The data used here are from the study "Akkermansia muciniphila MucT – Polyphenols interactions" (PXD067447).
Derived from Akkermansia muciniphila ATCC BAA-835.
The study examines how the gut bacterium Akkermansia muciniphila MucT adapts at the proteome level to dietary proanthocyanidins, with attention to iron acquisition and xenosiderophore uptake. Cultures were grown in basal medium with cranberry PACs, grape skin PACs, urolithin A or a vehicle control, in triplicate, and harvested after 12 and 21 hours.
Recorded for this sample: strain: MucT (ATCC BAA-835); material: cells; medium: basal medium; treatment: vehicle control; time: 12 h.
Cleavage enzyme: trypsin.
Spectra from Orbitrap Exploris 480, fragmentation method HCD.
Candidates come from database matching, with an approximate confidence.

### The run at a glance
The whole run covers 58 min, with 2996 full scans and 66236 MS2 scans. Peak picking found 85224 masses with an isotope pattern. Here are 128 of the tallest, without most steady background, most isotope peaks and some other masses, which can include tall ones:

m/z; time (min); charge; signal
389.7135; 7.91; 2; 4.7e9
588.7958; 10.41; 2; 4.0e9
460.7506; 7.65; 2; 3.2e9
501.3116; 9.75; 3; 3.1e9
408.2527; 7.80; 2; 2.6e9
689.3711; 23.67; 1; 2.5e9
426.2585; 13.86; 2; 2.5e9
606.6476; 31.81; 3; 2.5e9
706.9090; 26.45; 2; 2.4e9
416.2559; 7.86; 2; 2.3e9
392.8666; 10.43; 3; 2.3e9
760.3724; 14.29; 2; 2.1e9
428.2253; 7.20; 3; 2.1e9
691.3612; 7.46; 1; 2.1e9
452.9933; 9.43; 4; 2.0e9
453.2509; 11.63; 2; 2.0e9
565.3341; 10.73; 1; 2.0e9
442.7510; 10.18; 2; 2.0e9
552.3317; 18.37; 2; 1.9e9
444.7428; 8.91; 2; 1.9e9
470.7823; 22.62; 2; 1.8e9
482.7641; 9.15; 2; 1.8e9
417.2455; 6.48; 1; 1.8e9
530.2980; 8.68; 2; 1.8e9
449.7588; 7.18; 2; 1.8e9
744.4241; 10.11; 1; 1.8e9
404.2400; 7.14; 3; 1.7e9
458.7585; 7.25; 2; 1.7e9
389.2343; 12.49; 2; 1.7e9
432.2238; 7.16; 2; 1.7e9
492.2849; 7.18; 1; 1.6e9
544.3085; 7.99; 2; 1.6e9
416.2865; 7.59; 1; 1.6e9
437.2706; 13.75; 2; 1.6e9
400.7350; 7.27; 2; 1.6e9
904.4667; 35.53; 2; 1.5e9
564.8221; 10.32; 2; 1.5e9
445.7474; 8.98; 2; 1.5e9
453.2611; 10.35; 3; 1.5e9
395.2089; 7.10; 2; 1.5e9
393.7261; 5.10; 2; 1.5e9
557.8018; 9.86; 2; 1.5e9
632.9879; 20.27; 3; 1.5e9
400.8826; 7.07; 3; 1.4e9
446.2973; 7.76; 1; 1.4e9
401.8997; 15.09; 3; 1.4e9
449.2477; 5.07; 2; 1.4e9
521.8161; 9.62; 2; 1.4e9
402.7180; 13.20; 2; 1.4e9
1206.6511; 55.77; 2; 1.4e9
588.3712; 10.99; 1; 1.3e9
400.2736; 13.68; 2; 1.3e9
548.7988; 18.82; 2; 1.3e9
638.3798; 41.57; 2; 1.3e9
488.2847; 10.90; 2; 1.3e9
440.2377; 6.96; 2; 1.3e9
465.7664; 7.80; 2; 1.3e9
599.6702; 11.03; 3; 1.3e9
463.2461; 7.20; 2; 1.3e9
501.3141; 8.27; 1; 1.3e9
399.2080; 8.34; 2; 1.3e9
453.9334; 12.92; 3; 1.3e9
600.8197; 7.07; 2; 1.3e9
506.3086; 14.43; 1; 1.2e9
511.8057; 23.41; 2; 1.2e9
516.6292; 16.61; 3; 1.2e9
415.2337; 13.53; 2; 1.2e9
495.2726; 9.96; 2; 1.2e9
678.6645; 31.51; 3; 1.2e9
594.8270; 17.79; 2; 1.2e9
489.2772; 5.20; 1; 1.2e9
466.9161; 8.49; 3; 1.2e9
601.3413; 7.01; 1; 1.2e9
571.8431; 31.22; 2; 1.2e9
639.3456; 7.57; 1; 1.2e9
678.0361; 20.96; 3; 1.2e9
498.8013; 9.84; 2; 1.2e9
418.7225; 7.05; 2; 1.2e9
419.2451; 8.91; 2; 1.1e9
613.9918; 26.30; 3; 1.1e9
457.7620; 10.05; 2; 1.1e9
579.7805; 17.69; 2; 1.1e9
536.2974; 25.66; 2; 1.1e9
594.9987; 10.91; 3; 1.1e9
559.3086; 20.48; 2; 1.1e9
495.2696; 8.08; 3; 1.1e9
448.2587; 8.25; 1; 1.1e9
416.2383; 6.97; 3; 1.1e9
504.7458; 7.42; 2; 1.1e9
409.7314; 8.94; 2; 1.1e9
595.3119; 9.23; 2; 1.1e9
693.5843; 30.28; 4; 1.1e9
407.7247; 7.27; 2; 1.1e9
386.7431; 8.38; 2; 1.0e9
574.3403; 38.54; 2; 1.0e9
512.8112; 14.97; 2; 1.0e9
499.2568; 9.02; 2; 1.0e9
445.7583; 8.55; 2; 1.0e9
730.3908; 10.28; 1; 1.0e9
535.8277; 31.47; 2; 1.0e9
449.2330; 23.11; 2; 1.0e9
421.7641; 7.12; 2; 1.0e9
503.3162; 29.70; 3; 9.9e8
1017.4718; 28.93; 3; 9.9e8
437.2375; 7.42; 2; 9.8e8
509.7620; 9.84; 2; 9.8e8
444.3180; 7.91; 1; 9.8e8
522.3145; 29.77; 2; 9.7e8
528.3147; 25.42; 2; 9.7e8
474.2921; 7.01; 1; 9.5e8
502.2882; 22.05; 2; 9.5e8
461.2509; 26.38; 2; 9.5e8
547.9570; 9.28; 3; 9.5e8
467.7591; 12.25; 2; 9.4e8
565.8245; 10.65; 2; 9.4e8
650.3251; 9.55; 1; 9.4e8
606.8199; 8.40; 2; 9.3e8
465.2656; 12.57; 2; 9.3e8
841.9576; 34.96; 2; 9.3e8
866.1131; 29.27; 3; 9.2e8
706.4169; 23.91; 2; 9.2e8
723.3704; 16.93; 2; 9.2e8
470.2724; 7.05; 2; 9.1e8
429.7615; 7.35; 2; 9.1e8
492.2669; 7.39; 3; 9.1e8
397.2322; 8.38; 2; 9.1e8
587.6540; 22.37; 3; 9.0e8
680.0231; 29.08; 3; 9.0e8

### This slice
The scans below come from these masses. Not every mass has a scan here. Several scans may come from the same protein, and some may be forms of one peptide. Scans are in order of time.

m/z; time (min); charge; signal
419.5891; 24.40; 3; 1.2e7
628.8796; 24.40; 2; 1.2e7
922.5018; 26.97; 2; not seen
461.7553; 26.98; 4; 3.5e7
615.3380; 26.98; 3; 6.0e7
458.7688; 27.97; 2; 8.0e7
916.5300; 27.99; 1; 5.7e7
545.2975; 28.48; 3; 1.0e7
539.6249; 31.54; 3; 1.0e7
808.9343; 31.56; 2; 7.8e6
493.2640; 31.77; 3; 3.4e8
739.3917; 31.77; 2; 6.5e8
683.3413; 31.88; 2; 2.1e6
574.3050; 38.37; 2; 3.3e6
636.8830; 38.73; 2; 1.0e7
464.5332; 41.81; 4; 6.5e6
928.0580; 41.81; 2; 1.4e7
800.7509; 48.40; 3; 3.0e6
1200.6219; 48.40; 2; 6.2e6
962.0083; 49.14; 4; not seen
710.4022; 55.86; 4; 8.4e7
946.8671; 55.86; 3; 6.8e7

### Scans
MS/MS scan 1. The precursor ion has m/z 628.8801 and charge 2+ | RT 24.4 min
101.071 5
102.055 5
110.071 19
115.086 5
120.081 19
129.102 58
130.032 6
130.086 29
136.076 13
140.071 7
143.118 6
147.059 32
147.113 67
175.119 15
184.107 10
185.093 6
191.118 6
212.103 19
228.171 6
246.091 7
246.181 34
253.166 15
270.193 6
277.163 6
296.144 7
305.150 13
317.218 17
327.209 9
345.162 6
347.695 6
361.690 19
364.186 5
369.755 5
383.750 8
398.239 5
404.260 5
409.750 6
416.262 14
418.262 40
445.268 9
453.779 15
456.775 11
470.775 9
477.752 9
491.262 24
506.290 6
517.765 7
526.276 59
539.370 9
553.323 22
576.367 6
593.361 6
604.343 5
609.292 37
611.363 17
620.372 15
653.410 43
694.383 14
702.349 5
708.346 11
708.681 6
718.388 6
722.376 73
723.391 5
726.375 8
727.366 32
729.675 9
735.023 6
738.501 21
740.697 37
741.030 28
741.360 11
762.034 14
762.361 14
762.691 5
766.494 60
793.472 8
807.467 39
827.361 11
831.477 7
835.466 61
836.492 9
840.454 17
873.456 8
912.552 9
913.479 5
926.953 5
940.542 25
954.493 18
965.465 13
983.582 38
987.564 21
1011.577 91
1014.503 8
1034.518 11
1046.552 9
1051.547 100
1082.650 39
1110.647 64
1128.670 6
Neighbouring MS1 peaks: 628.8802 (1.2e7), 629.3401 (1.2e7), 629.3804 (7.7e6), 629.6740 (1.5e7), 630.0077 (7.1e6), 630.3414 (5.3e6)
Assignments:
147.11 → y1+
246.18 → y2+
317.22 → y3+
491.26 → y4+
604.34 → y5+
718.39 → y6+
831.48 → y7+
987.56 → y9+
270.19 → b2+
539.37 → b5+
653.41 → b6+
766.49 → b7+
383.75 → b7++
940.54 → b8+
470.78 → b8++
1011.58 → b9+
506.29 → b9++
1110.65 → b10+
129.10 → y1-H2O+
130.09 → y1-NH3+
228.17 → y2-H2O+
253.17 → b2-NH3+
738.50 → a7+
983.58 → a9+
1082.65 → a10+
620.37 → precursor-NH3++
345.16 → internal C[Propionamide]AV
Putative IDs:
#1 LRGVLNIC[Propionamide]AVK, probability 90%
From: Chaperonin GroEL (groEL, B2UKV8)

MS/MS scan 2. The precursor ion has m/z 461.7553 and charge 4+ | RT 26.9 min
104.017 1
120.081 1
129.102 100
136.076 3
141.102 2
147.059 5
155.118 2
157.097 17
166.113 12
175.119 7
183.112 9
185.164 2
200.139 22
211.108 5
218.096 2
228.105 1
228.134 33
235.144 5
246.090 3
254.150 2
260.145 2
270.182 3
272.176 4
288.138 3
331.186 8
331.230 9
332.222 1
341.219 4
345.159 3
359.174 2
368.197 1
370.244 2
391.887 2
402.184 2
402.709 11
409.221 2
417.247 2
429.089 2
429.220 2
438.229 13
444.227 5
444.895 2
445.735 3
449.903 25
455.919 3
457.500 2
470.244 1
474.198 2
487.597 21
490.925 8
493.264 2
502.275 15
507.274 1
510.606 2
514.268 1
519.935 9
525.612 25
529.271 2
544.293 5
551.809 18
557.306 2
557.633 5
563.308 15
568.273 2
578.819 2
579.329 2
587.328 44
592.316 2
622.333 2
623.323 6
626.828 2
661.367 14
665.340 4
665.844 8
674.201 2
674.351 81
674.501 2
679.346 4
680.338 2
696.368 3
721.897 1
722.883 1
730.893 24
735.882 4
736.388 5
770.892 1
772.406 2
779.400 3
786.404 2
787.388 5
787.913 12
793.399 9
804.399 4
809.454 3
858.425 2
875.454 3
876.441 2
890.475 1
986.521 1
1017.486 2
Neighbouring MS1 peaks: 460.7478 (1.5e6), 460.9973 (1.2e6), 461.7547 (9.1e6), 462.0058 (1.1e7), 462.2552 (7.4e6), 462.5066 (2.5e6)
Assignments:
175.12 → y1+
166.11 → y2++
402.71 → y7++
875.45 → y8+
438.23 → y8++
502.28 → y9++
551.81 → y10++
587.33 → y11++
391.89 → y11+++
674.35 → y12++
449.90 → y12+++
730.89 → y13++
487.60 → y13+++
787.91 → y14++
525.61 → y14+++
563.31 → y15+++
157.10 → b2+
270.18 → b3+
429.22 → y3-NH3+
786.40 → y7-H2O+
787.39 → y7-NH3+
858.43 → y8-NH3+
986.52 → y9-NH3+
578.82 → y11-NH3++
665.34 → y12-H2O++
665.84 → y12-NH3++
779.40 → y14-NH3++
129.10 → a2+
457.50 → precursor-NH3++++
200.14 → internal KA
218.10 → internal C[Propionamide]A-CO
228.13 → internal LN
246.09 → internal C[Propionamide]A
260.15 → internal IC[Propionamide]-CO
288.14 → internal IC[Propionamide]
341.22 → internal LNI
345.16 → internal C[Propionamide]AV
359.17 → internal IC[Propionamide]A
370.24 → internal AVKA
474.20 → internal PGFGD
120.08 → immonium F
Putative IDs:
#1 GVLNIC[Propionamide]AVKAPGFGDRR, probability 90%
From: Chaperonin GroEL (groEL, B2UKV8)

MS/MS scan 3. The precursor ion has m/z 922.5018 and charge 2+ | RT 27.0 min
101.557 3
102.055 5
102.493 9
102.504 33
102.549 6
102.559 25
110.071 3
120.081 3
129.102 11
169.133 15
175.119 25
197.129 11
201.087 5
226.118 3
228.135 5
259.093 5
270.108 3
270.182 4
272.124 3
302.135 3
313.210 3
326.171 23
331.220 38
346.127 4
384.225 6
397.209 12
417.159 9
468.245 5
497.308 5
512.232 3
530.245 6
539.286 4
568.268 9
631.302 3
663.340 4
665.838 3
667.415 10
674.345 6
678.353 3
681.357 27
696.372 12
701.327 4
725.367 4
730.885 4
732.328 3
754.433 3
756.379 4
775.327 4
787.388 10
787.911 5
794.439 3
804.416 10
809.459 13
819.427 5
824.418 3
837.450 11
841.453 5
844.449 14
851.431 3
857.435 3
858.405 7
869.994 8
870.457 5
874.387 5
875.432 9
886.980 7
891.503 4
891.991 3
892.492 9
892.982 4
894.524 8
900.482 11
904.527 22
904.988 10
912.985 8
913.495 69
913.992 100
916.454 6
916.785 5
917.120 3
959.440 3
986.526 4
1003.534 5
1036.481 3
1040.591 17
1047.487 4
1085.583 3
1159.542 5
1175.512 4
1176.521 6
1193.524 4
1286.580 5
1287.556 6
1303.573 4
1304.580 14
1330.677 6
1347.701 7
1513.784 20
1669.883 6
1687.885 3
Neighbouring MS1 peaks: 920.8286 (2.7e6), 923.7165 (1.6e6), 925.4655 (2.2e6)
The same neutral mass as scan 2, at another charge and at about the same time. The peaks in common include scan 2's b3+, y1+, y12++, y13++ and y14++.
Assignments:
175.12 → y1+
331.22 → y2+
804.42 → y7+
875.43 → y8+
1003.53 → y9+
1347.70 → y12+
674.35 → y12++
730.89 → y13++
787.91 → y14++
1687.89 → y15+
844.45 → y15++
270.18 → b3+
384.23 → b4+
497.31 → b5+
841.45 → b8+
1040.59 → b10+
1513.78 → b15+
1669.88 → b16+
313.21 → y2-H2O+
787.39 → y7-NH3+
857.44 → y8-H2O+
858.41 → y8-NH3+
986.53 → y9-NH3+
1085.58 → y10-NH3+
1330.68 → y12-NH3+
665.84 → y12-NH3++
725.37 → b7-NH3+
824.42 → b8-NH3+
129.10 → a2+
913.50 → precursor-H2O++
913.99 → precursor-NH3++
226.12 → internal APG
228.14 → internal LN
120.08 → immonium F
Putative IDs:
#1 GVLNIC[Propionamide]AVKAPGFGDRR, probability 75%
From: Chaperonin GroEL (groEL, B2UKV8), if the peptide is right

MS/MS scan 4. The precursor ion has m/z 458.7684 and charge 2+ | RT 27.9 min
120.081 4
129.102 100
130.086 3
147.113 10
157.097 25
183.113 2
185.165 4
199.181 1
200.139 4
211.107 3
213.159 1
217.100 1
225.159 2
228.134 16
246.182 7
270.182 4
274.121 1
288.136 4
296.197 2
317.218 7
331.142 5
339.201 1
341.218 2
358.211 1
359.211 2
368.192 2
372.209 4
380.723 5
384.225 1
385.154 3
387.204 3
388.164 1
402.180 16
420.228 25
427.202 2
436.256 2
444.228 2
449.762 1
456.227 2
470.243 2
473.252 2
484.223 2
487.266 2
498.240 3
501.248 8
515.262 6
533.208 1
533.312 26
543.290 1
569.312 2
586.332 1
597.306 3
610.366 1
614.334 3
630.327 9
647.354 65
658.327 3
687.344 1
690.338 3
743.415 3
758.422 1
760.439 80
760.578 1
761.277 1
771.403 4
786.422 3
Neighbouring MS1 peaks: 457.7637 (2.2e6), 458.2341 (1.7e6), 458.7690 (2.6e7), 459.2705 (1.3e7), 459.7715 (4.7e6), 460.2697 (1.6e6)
Relative to scan 1, this peptide measures about 340.22 Da lighter. Recurring here: scan 1's y1+, y2+ and y3+. Shifted by that mass: scan 1's y9+ to 647.35 (y6+ here).
Assignments:
147.11 → y1+
246.18 → y2+
317.22 → y3+
420.23 → y4+
533.31 → y5+
647.35 → y6+
760.44 → y7+
380.72 → y7++
157.10 → b2+
270.18 → b3+
384.23 → b4+
130.09 → y1-NH3+
630.33 → y6-NH3+
743.42 → y7-NH3+
372.21 → y7-NH3++
129.10 → a2+
449.76 → precursor-H2O++
185.17 → internal VL-CO
200.14 → internal LN-CO
213.16 → internal VL
217.10 → internal IC
228.13 → internal LN
274.12 → internal CAV
288.14 → internal ICA
331.14 → internal NIC
341.22 → internal LNI
387.20 → internal ICAV
402.18 → internal NICA
444.23 → internal LNIC
Putative IDs:
#1 GVLNICAVK, probability 99%
From: Chaperonin GroEL (groEL, B2UKV8)

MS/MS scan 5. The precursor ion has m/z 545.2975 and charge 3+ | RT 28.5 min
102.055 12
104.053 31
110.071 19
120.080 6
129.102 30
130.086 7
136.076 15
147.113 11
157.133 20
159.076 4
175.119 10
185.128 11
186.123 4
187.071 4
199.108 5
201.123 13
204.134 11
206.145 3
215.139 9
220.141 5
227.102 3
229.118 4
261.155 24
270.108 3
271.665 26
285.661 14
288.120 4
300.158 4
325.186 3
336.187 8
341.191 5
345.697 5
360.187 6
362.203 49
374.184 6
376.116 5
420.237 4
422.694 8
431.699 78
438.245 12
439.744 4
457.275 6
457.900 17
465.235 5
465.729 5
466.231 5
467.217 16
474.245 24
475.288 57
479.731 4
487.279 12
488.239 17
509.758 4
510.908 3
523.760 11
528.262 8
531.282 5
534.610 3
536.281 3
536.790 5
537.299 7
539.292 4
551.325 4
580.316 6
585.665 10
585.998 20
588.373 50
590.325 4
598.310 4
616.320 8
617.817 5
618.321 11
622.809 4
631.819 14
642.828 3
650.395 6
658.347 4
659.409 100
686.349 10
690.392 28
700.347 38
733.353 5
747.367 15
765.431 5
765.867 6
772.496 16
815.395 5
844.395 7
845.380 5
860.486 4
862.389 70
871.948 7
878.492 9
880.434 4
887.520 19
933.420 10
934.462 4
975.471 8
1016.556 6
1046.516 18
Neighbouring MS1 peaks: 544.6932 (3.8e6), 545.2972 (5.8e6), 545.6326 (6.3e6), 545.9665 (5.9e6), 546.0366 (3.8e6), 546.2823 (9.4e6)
Assignments:
147.11 → y1+
204.13 → y2+
261.16 → y3+
362.20 → y4+
475.29 → y5+
588.37 → y6+
659.41 → y7+
772.50 → y8+
887.52 → y9+
1016.56 → y10+
487.28 → b4+
618.32 → b5+
747.37 → b6+
374.18 → b6++
862.39 → b7+
431.70 → b7++
975.47 → b8+
488.24 → b8++
1046.52 → b9+
523.76 → b9++
129.10 → y1-H2O+
130.09 → y1-NH3+
186.12 → y2-H2O+
457.28 → y5-H2O+
422.69 → b7-H2O++
479.73 → b8-NH3++
590.33 → a5+
539.29 → precursor-H2O+++
157.13 → internal IA-CO
159.08 → internal TG
185.13 → internal IA
201.12 → internal DI-CO
215.14 → internal LT
229.12 → internal DI
300.16 → internal DIA
376.12 → internal MED
102.06 → immonium E
104.05 → immonium M
Putative IDs:
#1 RKAMMEDIAILTGGK, probability 99%
From: Chaperonin GroEL (groEL, B2UKV8)

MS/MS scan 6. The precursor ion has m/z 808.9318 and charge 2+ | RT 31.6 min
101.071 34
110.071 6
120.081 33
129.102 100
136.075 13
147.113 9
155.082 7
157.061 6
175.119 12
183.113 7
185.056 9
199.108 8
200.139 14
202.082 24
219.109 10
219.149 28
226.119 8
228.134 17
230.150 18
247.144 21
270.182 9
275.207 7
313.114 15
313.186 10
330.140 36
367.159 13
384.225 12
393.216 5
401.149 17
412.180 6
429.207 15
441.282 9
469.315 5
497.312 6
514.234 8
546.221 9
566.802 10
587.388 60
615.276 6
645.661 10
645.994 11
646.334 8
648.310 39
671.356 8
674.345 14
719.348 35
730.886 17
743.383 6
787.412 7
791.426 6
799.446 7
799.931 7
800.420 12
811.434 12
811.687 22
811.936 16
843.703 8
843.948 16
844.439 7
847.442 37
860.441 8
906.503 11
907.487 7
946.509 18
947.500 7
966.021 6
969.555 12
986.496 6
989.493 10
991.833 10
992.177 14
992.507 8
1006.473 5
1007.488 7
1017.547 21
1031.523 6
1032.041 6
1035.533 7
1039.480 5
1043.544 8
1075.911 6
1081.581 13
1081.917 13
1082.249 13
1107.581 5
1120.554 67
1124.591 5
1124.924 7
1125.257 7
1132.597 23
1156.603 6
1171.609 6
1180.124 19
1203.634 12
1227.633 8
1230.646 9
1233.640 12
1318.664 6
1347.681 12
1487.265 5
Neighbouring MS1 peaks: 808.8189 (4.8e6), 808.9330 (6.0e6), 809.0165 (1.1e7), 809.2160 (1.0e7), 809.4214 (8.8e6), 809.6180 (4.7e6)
Against scan 4, the neutral mass is about 700.33 Da heavier. The peaks in common include scan 4's b3+ and b4+. Moved by the same mass: scan 4's y1+ to 847.44 (y8+ here), y2+ to 946.51 (y9+ here), y3+ to 1017.55 (y10+ here), y4+ to 1120.55 (y11+ here), y5+ to 1233.64 (y12+ here).
Assignments:
175.12 → y1+
648.31 → y6+
719.35 → y7+
847.44 → y8+
946.51 → y9+
1017.55 → y10+
1120.55 → y11+
1233.64 → y12+
1347.68 → y13+
674.35 → y13++
730.89 → y14++
270.18 → b3+
384.23 → b4+
497.31 → b5+
671.36 → b7+
969.56 → b10+
330.14 → y3-NH3+
129.10 → a2+
469.32 → a5+
799.93 → precursor-H2O++
800.42 → precursor-NH3++
226.12 → internal APG
120.08 → immonium F
Putative IDs:
#1 GVLNICAVKAPGFGDR, probability 99%
From: Chaperonin GroEL (groEL, B2UKV8)

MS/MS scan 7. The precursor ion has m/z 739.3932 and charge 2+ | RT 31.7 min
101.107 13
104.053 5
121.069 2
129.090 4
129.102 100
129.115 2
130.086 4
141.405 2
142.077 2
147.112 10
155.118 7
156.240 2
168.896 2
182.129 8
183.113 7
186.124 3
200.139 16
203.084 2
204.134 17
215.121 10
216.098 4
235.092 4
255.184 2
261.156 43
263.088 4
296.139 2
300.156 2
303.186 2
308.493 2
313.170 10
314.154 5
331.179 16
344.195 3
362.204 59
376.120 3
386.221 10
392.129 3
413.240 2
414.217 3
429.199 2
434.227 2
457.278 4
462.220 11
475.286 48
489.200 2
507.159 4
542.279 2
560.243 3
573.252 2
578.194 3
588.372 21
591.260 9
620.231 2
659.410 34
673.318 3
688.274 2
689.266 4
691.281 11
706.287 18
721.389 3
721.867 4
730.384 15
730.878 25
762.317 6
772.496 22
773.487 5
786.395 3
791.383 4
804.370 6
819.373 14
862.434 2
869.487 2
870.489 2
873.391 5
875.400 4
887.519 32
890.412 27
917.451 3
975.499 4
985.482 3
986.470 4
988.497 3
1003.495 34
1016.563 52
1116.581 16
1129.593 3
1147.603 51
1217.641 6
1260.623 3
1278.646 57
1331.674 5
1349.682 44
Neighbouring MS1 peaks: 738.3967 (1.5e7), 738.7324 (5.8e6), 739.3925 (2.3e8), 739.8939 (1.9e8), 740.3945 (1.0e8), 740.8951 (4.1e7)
Compared with scan 5, this peptide measures about 156.10 Da lighter. Recurring here: that scan's y3+, y4+, y5+, y6+, y7+, y8+, y9+ and y10+. Shifted by that mass: scan 5's b4+ to 331.18 (b3+ here), b5+ to 462.22 (b4+ here), b6+ to 591.26 (b5+ here), b7+ to 706.29 (b6+ here), b8+ to 819.37 (b7+ here).
Assignments:
147.11 → y1+
204.13 → y2+
261.16 → y3+
362.20 → y4+
475.29 → y5+
588.37 → y6+
659.41 → y7+
772.50 → y8+
887.52 → y9+
1016.56 → y10+
1147.60 → y11+
1278.65 → y12+
1349.68 → y13+
200.14 → b2+
331.18 → b3+
462.22 → b4+
591.26 → b5+
706.29 → b6+
819.37 → b7+
890.41 → b8+
1003.50 → b9+
1116.58 → b10+
1331.67 → b13+
129.10 → y1-H2O+
130.09 → y1-NH3+
186.12 → y2-H2O+
344.20 → y4-H2O+
457.28 → y5-H2O+
870.49 → y9-NH3+
1129.59 → y11-H2O+
1260.62 → y12-H2O+
182.13 → b2-H2O+
183.11 → b2-NH3+
313.17 → b3-H2O+
314.15 → b3-NH3+
573.25 → b5-H2O+
688.27 → b6-H2O+
689.27 → b6-NH3+
873.39 → b8-NH3+
985.48 → b9-H2O+
986.47 → b9-NH3+
101.11 → a1+
303.19 → a3+
434.23 → a4+
791.38 → a7+
975.50 → a9+
730.38 → precursor-H2O++
730.88 → precursor-NH3++
203.08 → internal AM
216.10 → internal TGG
235.09 → internal MM-CO
263.09 → internal MM
300.16 → internal DIA
376.12 → internal MED
392.13 → internal MME
413.24 → internal DIAI
429.20 → internal EDIA
489.20 → internal MEDI
507.16 → internal MMED
104.05 → immonium M
Putative IDs:
#1 KAMMEDIAILTGGK, probability 99%
From: Chaperonin GroEL (groEL, B2UKV8)

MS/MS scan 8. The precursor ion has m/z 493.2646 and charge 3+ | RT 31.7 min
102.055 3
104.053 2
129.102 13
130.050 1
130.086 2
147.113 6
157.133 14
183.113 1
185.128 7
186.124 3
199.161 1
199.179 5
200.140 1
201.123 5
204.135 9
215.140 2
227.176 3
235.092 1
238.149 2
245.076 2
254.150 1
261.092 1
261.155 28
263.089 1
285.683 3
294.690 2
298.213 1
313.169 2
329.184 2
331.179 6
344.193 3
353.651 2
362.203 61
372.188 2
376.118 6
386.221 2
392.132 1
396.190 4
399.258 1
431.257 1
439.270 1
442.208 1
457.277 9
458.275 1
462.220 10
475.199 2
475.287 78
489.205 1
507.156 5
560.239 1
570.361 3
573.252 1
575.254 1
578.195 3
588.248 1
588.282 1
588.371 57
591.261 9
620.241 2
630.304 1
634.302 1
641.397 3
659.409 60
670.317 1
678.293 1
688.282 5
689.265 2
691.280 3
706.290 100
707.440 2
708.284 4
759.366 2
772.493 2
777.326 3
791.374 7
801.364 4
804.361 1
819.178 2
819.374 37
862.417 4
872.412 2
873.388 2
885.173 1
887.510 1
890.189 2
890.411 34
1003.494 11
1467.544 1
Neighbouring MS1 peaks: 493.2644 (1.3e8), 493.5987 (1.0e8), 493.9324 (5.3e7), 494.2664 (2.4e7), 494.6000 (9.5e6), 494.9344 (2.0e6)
The same neutral mass as scan 7, in a different charge state and at about the same time. Shared peaks include scan 7's y1+, y2+, y3+, y4+, y5+, y6+, y7+ and y8+.
Assignments:
147.11 → y1+
204.14 → y2+
261.16 → y3+
362.20 → y4+
475.29 → y5+
238.15 → y5++
588.37 → y6+
294.69 → y6++
659.41 → y7+
772.49 → y8+
200.14 → b2+
331.18 → b3+
462.22 → b4+
591.26 → b5+
706.29 → b6+
353.65 → b6++
819.37 → b7+
890.41 → b8+
1003.49 → b9+
129.10 → y1-H2O+
130.09 → y1-NH3+
186.12 → y2-H2O+
344.19 → y4-H2O+
457.28 → y5-H2O+
570.36 → y6-H2O+
285.68 → y6-H2O++
641.40 → y7-H2O+
183.11 → b2-NH3+
313.17 → b3-H2O+
573.25 → b5-H2O+
688.28 → b6-H2O+
689.27 → b6-NH3+
801.36 → b7-H2O+
873.39 → b8-NH3+
678.29 → a6+
791.37 → a7+
862.42 → a8+
157.13 → internal IA-CO
185.13 → internal IA
199.18 → internal IL-CO
215.14 → internal LT
227.18 → internal IL
235.09 → internal MM-CO
245.08 → internal ED
261.09 → internal ME
263.09 → internal MM
298.21 → internal IAI
329.18 → internal LTGG
376.12 → internal MED
392.13 → internal MME
399.26 → internal AILT
507.16 → internal MMED
102.06 → immonium E
104.05 → immonium M
Putative IDs:
#1 KAMMEDIAILTGGK, probability 99%
From: Chaperonin GroEL (groEL, B2UKV8)

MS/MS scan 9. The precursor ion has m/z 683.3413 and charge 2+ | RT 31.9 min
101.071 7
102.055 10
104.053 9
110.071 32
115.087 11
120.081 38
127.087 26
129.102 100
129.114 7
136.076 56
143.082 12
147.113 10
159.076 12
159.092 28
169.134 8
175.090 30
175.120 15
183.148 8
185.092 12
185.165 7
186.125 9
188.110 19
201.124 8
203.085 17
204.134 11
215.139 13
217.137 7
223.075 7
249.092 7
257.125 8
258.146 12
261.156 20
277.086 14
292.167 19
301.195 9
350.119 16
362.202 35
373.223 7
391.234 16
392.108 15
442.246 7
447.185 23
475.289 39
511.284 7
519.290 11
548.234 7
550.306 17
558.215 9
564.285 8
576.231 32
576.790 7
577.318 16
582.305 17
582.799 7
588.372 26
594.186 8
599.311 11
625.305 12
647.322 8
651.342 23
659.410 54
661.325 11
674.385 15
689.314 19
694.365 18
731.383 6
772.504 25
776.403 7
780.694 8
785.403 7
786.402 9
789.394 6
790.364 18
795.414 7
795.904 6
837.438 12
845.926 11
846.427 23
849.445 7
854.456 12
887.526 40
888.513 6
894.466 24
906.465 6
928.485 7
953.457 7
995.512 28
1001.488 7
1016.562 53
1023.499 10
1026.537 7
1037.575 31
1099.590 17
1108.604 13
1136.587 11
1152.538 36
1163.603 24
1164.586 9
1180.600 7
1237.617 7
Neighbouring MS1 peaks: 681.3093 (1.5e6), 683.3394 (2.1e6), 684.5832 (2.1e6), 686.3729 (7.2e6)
Compared with scan 7, this peptide measures about 112.10 Da lighter. Shared peaks include scan 7's y3+, y4+, y5+, y6+, y7+, y8+, y9+ and y10+. Moved by the same mass: scan 7's b4+ to 350.12 (b3+ here), b6+ to 594.19 (b5+ here).
Assignments:
147.11 → y1+
204.13 → y2+
261.16 → y3+
362.20 → y4+
475.29 → y5+
588.37 → y6+
659.41 → y7+
772.50 → y8+
887.53 → y9+
1016.56 → y10+
1163.60 → y11+
582.31 → y11++
203.09 → b2+
350.12 → b3+
594.19 → b5+
129.10 → y1-H2O+
186.13 → y2-H2O+
550.31 → y11-CH4SO++
175.09 → a2+
651.34 → precursor-CH4SO++
102.06 → immonium E
104.05 → immonium M
Putative IDs:
#1 AMM[Oxidation]EDIAILTGGK, probability 99%
From: Chaperonin GroEL (groEL, B2UKV8)

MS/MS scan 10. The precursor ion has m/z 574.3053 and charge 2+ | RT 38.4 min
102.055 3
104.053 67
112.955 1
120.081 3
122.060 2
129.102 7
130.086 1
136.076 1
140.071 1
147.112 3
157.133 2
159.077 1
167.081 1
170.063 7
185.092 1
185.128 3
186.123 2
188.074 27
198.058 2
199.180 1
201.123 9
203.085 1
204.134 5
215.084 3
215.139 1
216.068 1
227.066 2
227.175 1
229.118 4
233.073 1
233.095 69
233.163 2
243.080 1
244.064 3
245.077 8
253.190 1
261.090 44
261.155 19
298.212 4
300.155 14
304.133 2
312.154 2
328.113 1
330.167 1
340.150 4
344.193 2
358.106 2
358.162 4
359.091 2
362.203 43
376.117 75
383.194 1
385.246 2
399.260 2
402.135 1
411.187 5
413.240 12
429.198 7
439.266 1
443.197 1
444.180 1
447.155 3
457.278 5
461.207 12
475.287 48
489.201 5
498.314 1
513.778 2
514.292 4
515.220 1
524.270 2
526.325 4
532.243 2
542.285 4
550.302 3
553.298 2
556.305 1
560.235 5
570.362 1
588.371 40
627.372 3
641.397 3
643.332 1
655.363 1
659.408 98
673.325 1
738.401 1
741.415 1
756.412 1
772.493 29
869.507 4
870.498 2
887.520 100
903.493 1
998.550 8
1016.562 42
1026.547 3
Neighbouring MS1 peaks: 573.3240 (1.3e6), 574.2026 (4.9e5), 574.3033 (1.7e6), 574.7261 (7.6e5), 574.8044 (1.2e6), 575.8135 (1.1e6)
Compared with scan 7, this peptide measures about 330.18 Da lighter. Shared peaks include that scan's y3+, y4+, y5+, y6+, y7+, y8+, y9+ and y10+. Shifted by that mass: scan 7's b5+ to 261.09 (b2+ here), b6+ to 376.12 (b3+ here), b7+ to 489.20 (b4+ here), b8+ to 560.24 (b5+ here), b9+ to 673.33 (b6+ here).
Assignments:
147.11 → y1+
204.13 → y2+
261.16 → y3+
362.20 → y4+
475.29 → y5+
588.37 → y6+
659.41 → y7+
772.49 → y8+
887.52 → y9+
1016.56 → y10+
261.09 → b2+
376.12 → b3+
489.20 → b4+
560.24 → b5+
673.33 → b6+
129.10 → y1-H2O+
130.09 → y1-NH3+
186.12 → y2-H2O+
344.19 → y4-H2O+
457.28 → y5-H2O+
570.36 → y6-H2O+
641.40 → y7-H2O+
869.51 → y9-H2O+
870.50 → y9-NH3+
998.55 → y10-H2O+
243.08 → b2-H2O+
358.11 → b3-H2O+
233.10 → a2+
461.21 → a4+
532.24 → a5+
157.13 → internal IA-CO
159.08 → internal TG
185.13 → internal IA
199.18 → internal IL-CO
201.12 → internal DI-CO
215.14 → internal LT
227.07 → internal ED-H2O
227.18 → internal IL
229.12 → internal DI
245.08 → internal ED
298.21 → internal IAI
300.16 → internal DIA
340.15 → internal EDI-H2O
358.16 → internal EDI
385.25 → internal ILTG
399.26 → internal AILT
413.24 → internal DIAI
429.20 → internal EDIA
102.06 → immonium E
104.05 → immonium M
Putative IDs:
#1 MEDIAILTGGK, probability 99%
From: Chaperonin GroEL (groEL, B2UKV8)

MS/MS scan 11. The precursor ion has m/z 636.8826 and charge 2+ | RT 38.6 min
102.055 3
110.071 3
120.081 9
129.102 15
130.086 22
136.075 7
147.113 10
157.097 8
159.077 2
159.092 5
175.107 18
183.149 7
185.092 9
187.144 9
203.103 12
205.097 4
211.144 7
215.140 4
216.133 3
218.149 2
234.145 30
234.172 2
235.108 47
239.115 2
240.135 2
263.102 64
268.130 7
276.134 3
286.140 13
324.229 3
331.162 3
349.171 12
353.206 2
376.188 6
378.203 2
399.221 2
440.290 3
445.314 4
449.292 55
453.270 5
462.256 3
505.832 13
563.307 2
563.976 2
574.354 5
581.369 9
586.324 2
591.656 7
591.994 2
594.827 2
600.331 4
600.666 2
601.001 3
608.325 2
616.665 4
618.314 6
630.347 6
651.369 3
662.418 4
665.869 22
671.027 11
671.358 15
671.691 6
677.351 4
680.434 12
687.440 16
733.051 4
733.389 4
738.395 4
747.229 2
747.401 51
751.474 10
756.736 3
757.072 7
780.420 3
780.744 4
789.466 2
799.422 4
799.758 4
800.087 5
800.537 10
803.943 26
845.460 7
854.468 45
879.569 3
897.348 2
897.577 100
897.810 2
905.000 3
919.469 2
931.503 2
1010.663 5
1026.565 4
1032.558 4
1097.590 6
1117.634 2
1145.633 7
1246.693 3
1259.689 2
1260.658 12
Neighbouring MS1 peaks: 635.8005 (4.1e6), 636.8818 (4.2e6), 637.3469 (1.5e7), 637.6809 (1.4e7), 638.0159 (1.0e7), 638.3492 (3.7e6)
Assignments:
147.11 → y1+
218.15 → y2+
445.31 → y4+
574.35 → y5+
687.44 → y6+
897.58 → y8+
449.29 → y8++
1010.66 → y9+
505.83 → y9++
263.10 → b2+
376.19 → b3+
586.32 → b5+
129.10 → y1-H2O+
130.09 → y1-NH3+
879.57 → y8-H2O+
440.29 → y8-H2O++
235.11 → a2+
324.23 → internal LPL
453.27 → internal PLLE
581.37 → internal PLLEK
680.43 → internal PLLEKV
102.06 → immonium E
120.08 → immonium F
Putative IDs:
#1 DFLPLLEKVAK, probability 99%
From: Chaperonin GroEL (groEL, B2UKV8)
Looks chimeric with: TTTLYAALREINTIDSK [z=3] - b2+ 203.10, y2+ 234.15, y3+ 349.17, y4+ 462.26, y5+ 563.31, y6+ 677.35, y8+ 919.47, y11+ 1259.69

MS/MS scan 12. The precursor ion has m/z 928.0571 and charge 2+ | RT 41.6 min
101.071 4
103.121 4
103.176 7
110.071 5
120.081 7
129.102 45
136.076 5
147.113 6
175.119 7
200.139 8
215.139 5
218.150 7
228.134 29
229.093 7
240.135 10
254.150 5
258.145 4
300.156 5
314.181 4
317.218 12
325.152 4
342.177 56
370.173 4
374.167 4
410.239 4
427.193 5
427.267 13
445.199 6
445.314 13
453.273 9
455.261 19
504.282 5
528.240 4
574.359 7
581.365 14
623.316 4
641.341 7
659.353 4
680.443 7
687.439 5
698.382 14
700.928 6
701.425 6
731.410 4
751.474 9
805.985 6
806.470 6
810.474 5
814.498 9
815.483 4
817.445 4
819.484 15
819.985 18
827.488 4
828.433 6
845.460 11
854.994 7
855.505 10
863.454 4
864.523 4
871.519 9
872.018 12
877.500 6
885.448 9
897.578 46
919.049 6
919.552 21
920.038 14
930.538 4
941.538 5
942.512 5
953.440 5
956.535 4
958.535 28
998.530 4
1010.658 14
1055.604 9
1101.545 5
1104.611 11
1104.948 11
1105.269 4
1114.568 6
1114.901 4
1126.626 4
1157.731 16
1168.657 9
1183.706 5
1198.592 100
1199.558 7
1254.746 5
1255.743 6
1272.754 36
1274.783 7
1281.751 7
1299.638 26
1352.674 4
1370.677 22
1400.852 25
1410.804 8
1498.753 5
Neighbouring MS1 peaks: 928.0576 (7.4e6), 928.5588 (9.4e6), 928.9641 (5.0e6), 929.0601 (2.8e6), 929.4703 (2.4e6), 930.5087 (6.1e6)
Compared with scan 11, this peptide measures about 582.35 Da heavier. Shared peaks include scan 11's y1+, y2+, y4+, y5+, y6+, y8+ and y9+. Moved by the same mass: scan 11's b2+ to 845.46 (b7+ here), b3+ to 958.54 (b8+ here).
Assignments:
147.11 → y1+
218.15 → y2+
317.22 → y3+
445.31 → y4+
574.36 → y5+
687.44 → y6+
897.58 → y8+
1010.66 → y9+
1157.73 → y10+
1272.75 → y11+
1400.85 → y12+
700.93 → y12++
814.50 → y14++
871.52 → y15++
228.13 → b2+
342.18 → b3+
455.26 → b4+
698.38 → b6+
845.46 → b7+
958.54 → b8+
1281.75 → b11+
1410.80 → b12+
819.48 → b14++
854.99 → b15++
129.10 → y1-H2O+
1254.75 → y11-H2O+
1255.74 → y11-NH3+
805.99 → y14-NH3++
325.15 → b3-NH3+
828.43 → b7-NH3+
810.47 → b14-H2O++
200.14 → a2+
314.18 → a3+
427.27 → a4+
930.54 → a8+
919.05 → precursor-H2O++
919.55 → precursor-NH3++
229.09 → internal NN
240.14 → internal EK-H2O
258.15 → internal EK
453.27 → internal PLLE
504.28 → internal LKDF
581.37 → internal PLLEK
120.08 → immonium F
701.43 → y12++ M+1
819.99 → b14++ M+1
872.02 → y15++ M+1
Putative IDs:
#1 INNLKDFLPLLEKVAK, probability 99%
From: Chaperonin GroEL (groEL, B2UKV8)
Looks chimeric with: ITGSQATPCISEFSLFR [z=2] - y1+ 175.12, b2+ 215.14, y7+ 885.45, y8+ 998.53, y9+ 1101.55, y10+ 1198.59, y11+ 1299.64, y12+ 1370.68

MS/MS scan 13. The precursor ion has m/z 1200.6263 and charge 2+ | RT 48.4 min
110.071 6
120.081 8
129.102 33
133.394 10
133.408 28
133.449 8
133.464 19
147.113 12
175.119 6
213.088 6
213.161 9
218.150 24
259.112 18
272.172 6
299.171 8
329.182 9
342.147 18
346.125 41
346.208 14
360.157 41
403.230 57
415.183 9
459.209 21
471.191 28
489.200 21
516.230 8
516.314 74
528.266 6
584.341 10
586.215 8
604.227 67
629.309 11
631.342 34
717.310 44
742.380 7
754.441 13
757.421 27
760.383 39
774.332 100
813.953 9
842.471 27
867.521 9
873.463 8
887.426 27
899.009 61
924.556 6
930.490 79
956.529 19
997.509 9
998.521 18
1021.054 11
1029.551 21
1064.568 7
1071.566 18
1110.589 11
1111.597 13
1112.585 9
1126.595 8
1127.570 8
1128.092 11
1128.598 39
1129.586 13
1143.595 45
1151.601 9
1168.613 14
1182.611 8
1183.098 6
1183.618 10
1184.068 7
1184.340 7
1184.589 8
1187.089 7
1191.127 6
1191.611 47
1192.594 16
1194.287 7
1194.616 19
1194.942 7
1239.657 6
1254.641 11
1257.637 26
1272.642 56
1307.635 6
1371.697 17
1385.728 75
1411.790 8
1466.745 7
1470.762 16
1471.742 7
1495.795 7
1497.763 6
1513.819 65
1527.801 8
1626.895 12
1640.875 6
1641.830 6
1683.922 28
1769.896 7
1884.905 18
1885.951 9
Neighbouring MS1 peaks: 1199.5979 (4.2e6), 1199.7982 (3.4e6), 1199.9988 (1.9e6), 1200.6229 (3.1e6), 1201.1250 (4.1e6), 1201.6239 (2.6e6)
Assignments:
147.11 → y1+
218.15 → y2+
346.21 → y3+
403.23 → y4+
516.31 → y5+
631.34 → y6+
760.38 → y7+
873.46 → y8+
930.49 → y9+
1029.55 → y10+
1143.60 → y11+
1272.64 → y12+
1385.73 → y13+
1513.82 → y14+
757.42 → y14++
1626.90 → y15+
813.95 → y15++
1683.92 → y16+
842.47 → y16++
899.01 → y17++
956.53 → y18++
1021.05 → y19++
1071.57 → y20++
1128.09 → y21++
259.11 → b2+
360.16 → b3+
489.20 → b4+
604.23 → b5+
717.31 → b6+
774.33 → b7+
887.43 → b8+
1128.60 → b10+
1257.64 → b11+
1371.70 → b12+
1470.76 → b13+
1640.88 → b15+
1769.90 → b16+
1884.91 → b17+
1127.57 → b21++
129.10 → y1-H2O+
329.18 → y3-NH3+
742.38 → y7-H2O+
1254.64 → y12-H2O+
1495.80 → y14-H2O+
342.15 → b3-H2O+
471.19 → b4-H2O+
586.22 → b5-H2O+
997.51 → b9-H2O+
1110.59 → b10-H2O+
1191.61 → precursor-H2O++
299.17 → internal LGQ
346.13 → internal TED
415.18 → internal EDLG
459.21 → internal ITED
1111.60 → b10-H2O+ M+1
Putative IDs:
#1 [Acetyl]-CITEDLGIKLENVGIEDLGQAK, probability 99%
From: Chaperonin GroEL (groEL, B2UKV8)

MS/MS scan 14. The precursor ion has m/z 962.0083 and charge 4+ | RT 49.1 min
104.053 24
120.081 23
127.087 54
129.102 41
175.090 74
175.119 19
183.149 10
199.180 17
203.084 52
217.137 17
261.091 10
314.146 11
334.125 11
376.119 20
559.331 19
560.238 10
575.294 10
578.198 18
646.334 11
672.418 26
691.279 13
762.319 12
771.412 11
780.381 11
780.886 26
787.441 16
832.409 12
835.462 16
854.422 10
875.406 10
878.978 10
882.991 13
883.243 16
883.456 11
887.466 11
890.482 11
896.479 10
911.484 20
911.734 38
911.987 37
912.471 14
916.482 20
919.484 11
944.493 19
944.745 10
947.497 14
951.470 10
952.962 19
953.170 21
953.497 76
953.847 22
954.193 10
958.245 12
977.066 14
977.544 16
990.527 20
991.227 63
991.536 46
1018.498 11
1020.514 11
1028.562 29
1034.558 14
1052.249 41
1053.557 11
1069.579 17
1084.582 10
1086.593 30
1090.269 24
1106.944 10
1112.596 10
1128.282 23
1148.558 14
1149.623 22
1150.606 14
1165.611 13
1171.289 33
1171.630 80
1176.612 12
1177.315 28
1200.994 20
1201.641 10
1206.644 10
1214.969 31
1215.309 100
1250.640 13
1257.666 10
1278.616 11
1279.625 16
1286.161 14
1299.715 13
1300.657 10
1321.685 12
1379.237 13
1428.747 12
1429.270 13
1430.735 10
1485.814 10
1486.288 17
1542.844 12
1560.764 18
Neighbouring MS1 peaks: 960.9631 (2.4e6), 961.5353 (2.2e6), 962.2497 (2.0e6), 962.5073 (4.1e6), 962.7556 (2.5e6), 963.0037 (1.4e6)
Assignments:
175.12 → y1+
559.33 → y5+
672.42 → y6+
787.44 → y7+
916.48 → y8+
1086.59 → y10+
1299.72 → y12+
1428.75 → y13+
771.41 → y14++
835.46 → y15++
977.07 → y18++
1034.56 → y19++
1149.62 → y21++
1257.67 → y23++
919.48 → y26+++
1429.27 → y27++
953.17 → y27+++
1485.81 → y28++
1028.56 → y29+++
1052.25 → y30+++
1128.28 → y32+++
1171.29 → y33+++
1214.97 → y34+++
911.48 → y34++++
203.08 → b2+
334.13 → b3+
578.20 → b5+
691.28 → b6+
762.32 → b7+
875.41 → b8+
887.47 → b25+++
1069.58 → y10-NH3+
882.99 → y16-H2O++
911.99 → y17-NH3++
1321.69 → b25-H2O++
175.09 → a2+
376.12 → internal MED
104.05 → immonium M
911.73 → y34++++ M+1
1171.63 → y33+++ M+1
1215.31 → y34+++ M+1
Putative IDs:
#1 AMMEDIAILTGGKCITEDLGIKLENVGIEDLGQAKR, probability 90%
From: Chaperonin GroEL (groEL, B2UKV8)

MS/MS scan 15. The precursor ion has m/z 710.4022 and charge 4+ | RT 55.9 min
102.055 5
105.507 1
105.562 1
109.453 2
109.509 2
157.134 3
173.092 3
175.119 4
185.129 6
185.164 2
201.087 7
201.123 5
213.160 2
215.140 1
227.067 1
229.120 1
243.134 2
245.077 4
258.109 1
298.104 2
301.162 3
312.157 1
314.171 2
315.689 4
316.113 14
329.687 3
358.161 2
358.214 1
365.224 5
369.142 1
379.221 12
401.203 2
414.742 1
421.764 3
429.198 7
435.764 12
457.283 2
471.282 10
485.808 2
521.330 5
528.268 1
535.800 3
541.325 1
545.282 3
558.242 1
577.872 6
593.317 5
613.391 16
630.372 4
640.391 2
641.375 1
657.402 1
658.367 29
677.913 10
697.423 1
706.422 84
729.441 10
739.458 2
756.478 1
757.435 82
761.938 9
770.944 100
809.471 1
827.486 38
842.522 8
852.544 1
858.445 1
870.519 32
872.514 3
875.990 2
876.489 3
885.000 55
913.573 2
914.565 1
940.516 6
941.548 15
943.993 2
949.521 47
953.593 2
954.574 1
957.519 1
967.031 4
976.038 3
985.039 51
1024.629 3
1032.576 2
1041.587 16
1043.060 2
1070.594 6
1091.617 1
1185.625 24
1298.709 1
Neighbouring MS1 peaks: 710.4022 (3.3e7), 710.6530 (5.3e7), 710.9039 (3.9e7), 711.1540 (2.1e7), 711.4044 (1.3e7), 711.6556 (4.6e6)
Assignments:
175.12 → y1+
756.48 → y6+
485.81 → y8++
521.33 → y9++
577.87 → y10++
613.39 → y11++
677.91 → y12++
706.42 → y13++
770.94 → y14++
827.49 → y15++
885.00 → y16++
949.52 → y17++
985.04 → y18++
1041.59 → y19++
301.16 → b3+
545.28 → b5+
658.37 → b6+
329.69 → b6++
757.44 → b7+
379.22 → b7++
870.52 → b8+
435.76 → b8++
941.55 → b9+
471.28 → b9++
1070.59 → b10+
535.80 → b10++
1185.63 → b11+
593.32 → b11++
1298.71 → b12+
541.33 → y4-NH3+
640.39 → y5-NH3+
739.46 → y6-NH3+
852.54 → y7-NH3+
953.59 → y8-NH3+
1024.63 → y9-NH3+
697.42 → y13-H2O++
761.94 → y14-H2O++
875.99 → y16-H2O++
876.49 → y16-NH3++
940.52 → y17-H2O++
976.04 → y18-H2O++
1032.58 → y19-H2O++
630.37 → a6+
729.44 → a7+
842.52 → a8+
157.13 → internal IA-CO
173.09 → internal AT
185.13 → internal IA
185.16 → internal LV-CO
201.09 → internal AE
201.12 → internal DI-CO
213.16 → internal LV
215.14 → internal TL
227.07 → internal ED-H2O
229.12 → internal DI
243.13 → internal IE
245.08 → internal ED
258.11 → internal GEA
298.10 → internal AED-H2O
314.17 → internal IAE
316.11 → internal AED
358.16 → internal EDI
358.21 → internal PFL
429.20 → internal IAED
457.28 → internal PFLV
102.06 → immonium E
Putative IDs:
#1 SGRPFLVIAEDIEGEALATLVVNRLR, probability 99%
From: Chaperonin GroEL (groEL, B2UKV8)

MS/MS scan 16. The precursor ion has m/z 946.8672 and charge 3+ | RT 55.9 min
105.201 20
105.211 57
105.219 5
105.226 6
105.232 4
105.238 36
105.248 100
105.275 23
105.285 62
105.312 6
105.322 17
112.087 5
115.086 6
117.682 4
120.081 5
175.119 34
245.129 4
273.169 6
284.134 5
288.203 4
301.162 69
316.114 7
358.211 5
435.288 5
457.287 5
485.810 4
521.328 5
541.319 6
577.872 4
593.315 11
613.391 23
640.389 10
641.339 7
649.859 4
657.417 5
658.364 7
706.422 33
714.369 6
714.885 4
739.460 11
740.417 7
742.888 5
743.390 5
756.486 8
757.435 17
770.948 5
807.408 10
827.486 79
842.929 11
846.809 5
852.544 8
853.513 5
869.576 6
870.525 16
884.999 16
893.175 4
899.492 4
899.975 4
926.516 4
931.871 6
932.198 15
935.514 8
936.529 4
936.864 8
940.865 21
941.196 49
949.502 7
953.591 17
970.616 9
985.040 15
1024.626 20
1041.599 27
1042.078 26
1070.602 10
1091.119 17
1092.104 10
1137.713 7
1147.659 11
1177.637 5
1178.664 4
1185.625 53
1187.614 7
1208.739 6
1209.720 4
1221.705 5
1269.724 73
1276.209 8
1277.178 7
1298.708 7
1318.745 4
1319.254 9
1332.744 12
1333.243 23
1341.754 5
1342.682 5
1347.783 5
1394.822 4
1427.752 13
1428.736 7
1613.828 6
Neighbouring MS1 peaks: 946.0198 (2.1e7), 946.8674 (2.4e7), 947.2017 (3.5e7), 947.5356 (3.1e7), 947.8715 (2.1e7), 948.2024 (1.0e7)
The same neutral mass as scan 15, at another charge and at about the same time. Shared peaks include that scan's y9++, y10++, y11++, y13++, y14++, y15++, y16++ and y18++.
Assignments:
175.12 → y1+
288.20 → y2+
657.42 → y5+
756.49 → y6+
869.58 → y7+
435.29 → y7++
970.62 → y8+
485.81 → y8++
521.33 → y9++
577.87 → y10++
613.39 → y11++
706.42 → y13++
770.95 → y14++
827.49 → y15++
885.00 → y16++
985.04 → y18++
1091.12 → y20++
1147.66 → y21++
1269.72 → y23++
846.81 → y23+++
1347.78 → y24++
301.16 → b3+
658.36 → b6+
757.44 → b7+
870.53 → b8+
1070.60 → b10+
1185.63 → b11+
593.32 → b11++
1298.71 → b12+
649.86 → b12++
1427.75 → b13+
714.37 → b13++
742.89 → b14++
1613.83 → b15+
807.41 → b15++
842.93 → b16++
1276.21 → b24++
1332.74 → b25++
541.32 → y4-NH3+
640.39 → y5-NH3+
739.46 → y6-NH3+
852.54 → y7-NH3+
953.59 → y8-NH3+
1024.63 → y9-NH3+
1137.71 → y10-NH3+
1208.74 → y11-NH3+
1394.82 → y13-NH3+
284.13 → b3-NH3+
641.34 → b6-NH3+
740.42 → b7-NH3+
273.17 → a3+
940.87 → precursor-H2O+++
941.20 → precursor-NH3+++
245.13 → internal PF
316.11 → internal AED
358.21 → internal PFL
112.09 → immonium R-NH3
120.08 → immonium F
743.39 → b14++ M+1
1333.24 → b25++ M+1
Putative IDs:
#1 SGRPFLVIAEDIEGEALATLVVNRLR, probability 99%
From: Chaperonin GroEL (groEL, B2UKV8)

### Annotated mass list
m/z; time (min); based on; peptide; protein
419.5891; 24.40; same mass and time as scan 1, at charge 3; LRGVLNIC[Propionamide]AVK; groEL
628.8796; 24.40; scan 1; LRGVLNIC[Propionamide]AVK; groEL
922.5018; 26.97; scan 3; GVLNIC[Propionamide]AVKAPGFGDRR (uncertain); groEL, if the peptide is right
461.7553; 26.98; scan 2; GVLNIC[Propionamide]AVKAPGFGDRR; groEL
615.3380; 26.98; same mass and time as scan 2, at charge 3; GVLNIC[Propionamide]AVKAPGFGDRR; groEL
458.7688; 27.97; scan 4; GVLNICAVK; groEL
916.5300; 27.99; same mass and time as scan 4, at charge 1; GVLNICAVK; groEL
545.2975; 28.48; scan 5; RKAMMEDIAILTGGK; groEL
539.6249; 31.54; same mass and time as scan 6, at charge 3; GVLNICAVKAPGFGDR; groEL
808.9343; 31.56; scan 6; GVLNICAVKAPGFGDR; groEL
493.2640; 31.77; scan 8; KAMMEDIAILTGGK; groEL
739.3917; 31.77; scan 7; KAMMEDIAILTGGK; groEL
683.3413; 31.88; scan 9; AMM[Oxidation]EDIAILTGGK; groEL
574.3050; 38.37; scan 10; MEDIAILTGGK; groEL
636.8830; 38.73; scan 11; DFLPLLEKVAK; groEL
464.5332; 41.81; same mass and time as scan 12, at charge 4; INNLKDFLPLLEKVAK; groEL
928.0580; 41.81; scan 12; INNLKDFLPLLEKVAK; groEL
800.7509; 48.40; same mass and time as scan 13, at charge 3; [Acetyl]-CITEDLGIKLENVGIEDLGQAK; groEL
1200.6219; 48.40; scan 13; [Acetyl]-CITEDLGIKLENVGIEDLGQAK; groEL
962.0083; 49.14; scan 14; AMMEDIAILTGGKCITEDLGIKLENVGIEDLGQAKR; groEL
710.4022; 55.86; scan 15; SGRPFLVIAEDIEGEALATLVVNRLR; groEL
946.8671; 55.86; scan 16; SGRPFLVIAEDIEGEALATLVVNRLR; groEL

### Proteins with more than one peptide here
- Scans 1, 2, 4, 5, 6, 7, 8, 9, 10, 11, 12, 13, 14, 15 and 16: 13 peptides of Chaperonin GroEL (groEL, B2UKV8). These scans cover residues 226-321 of its 550 residues. Scan 3 may belong here too.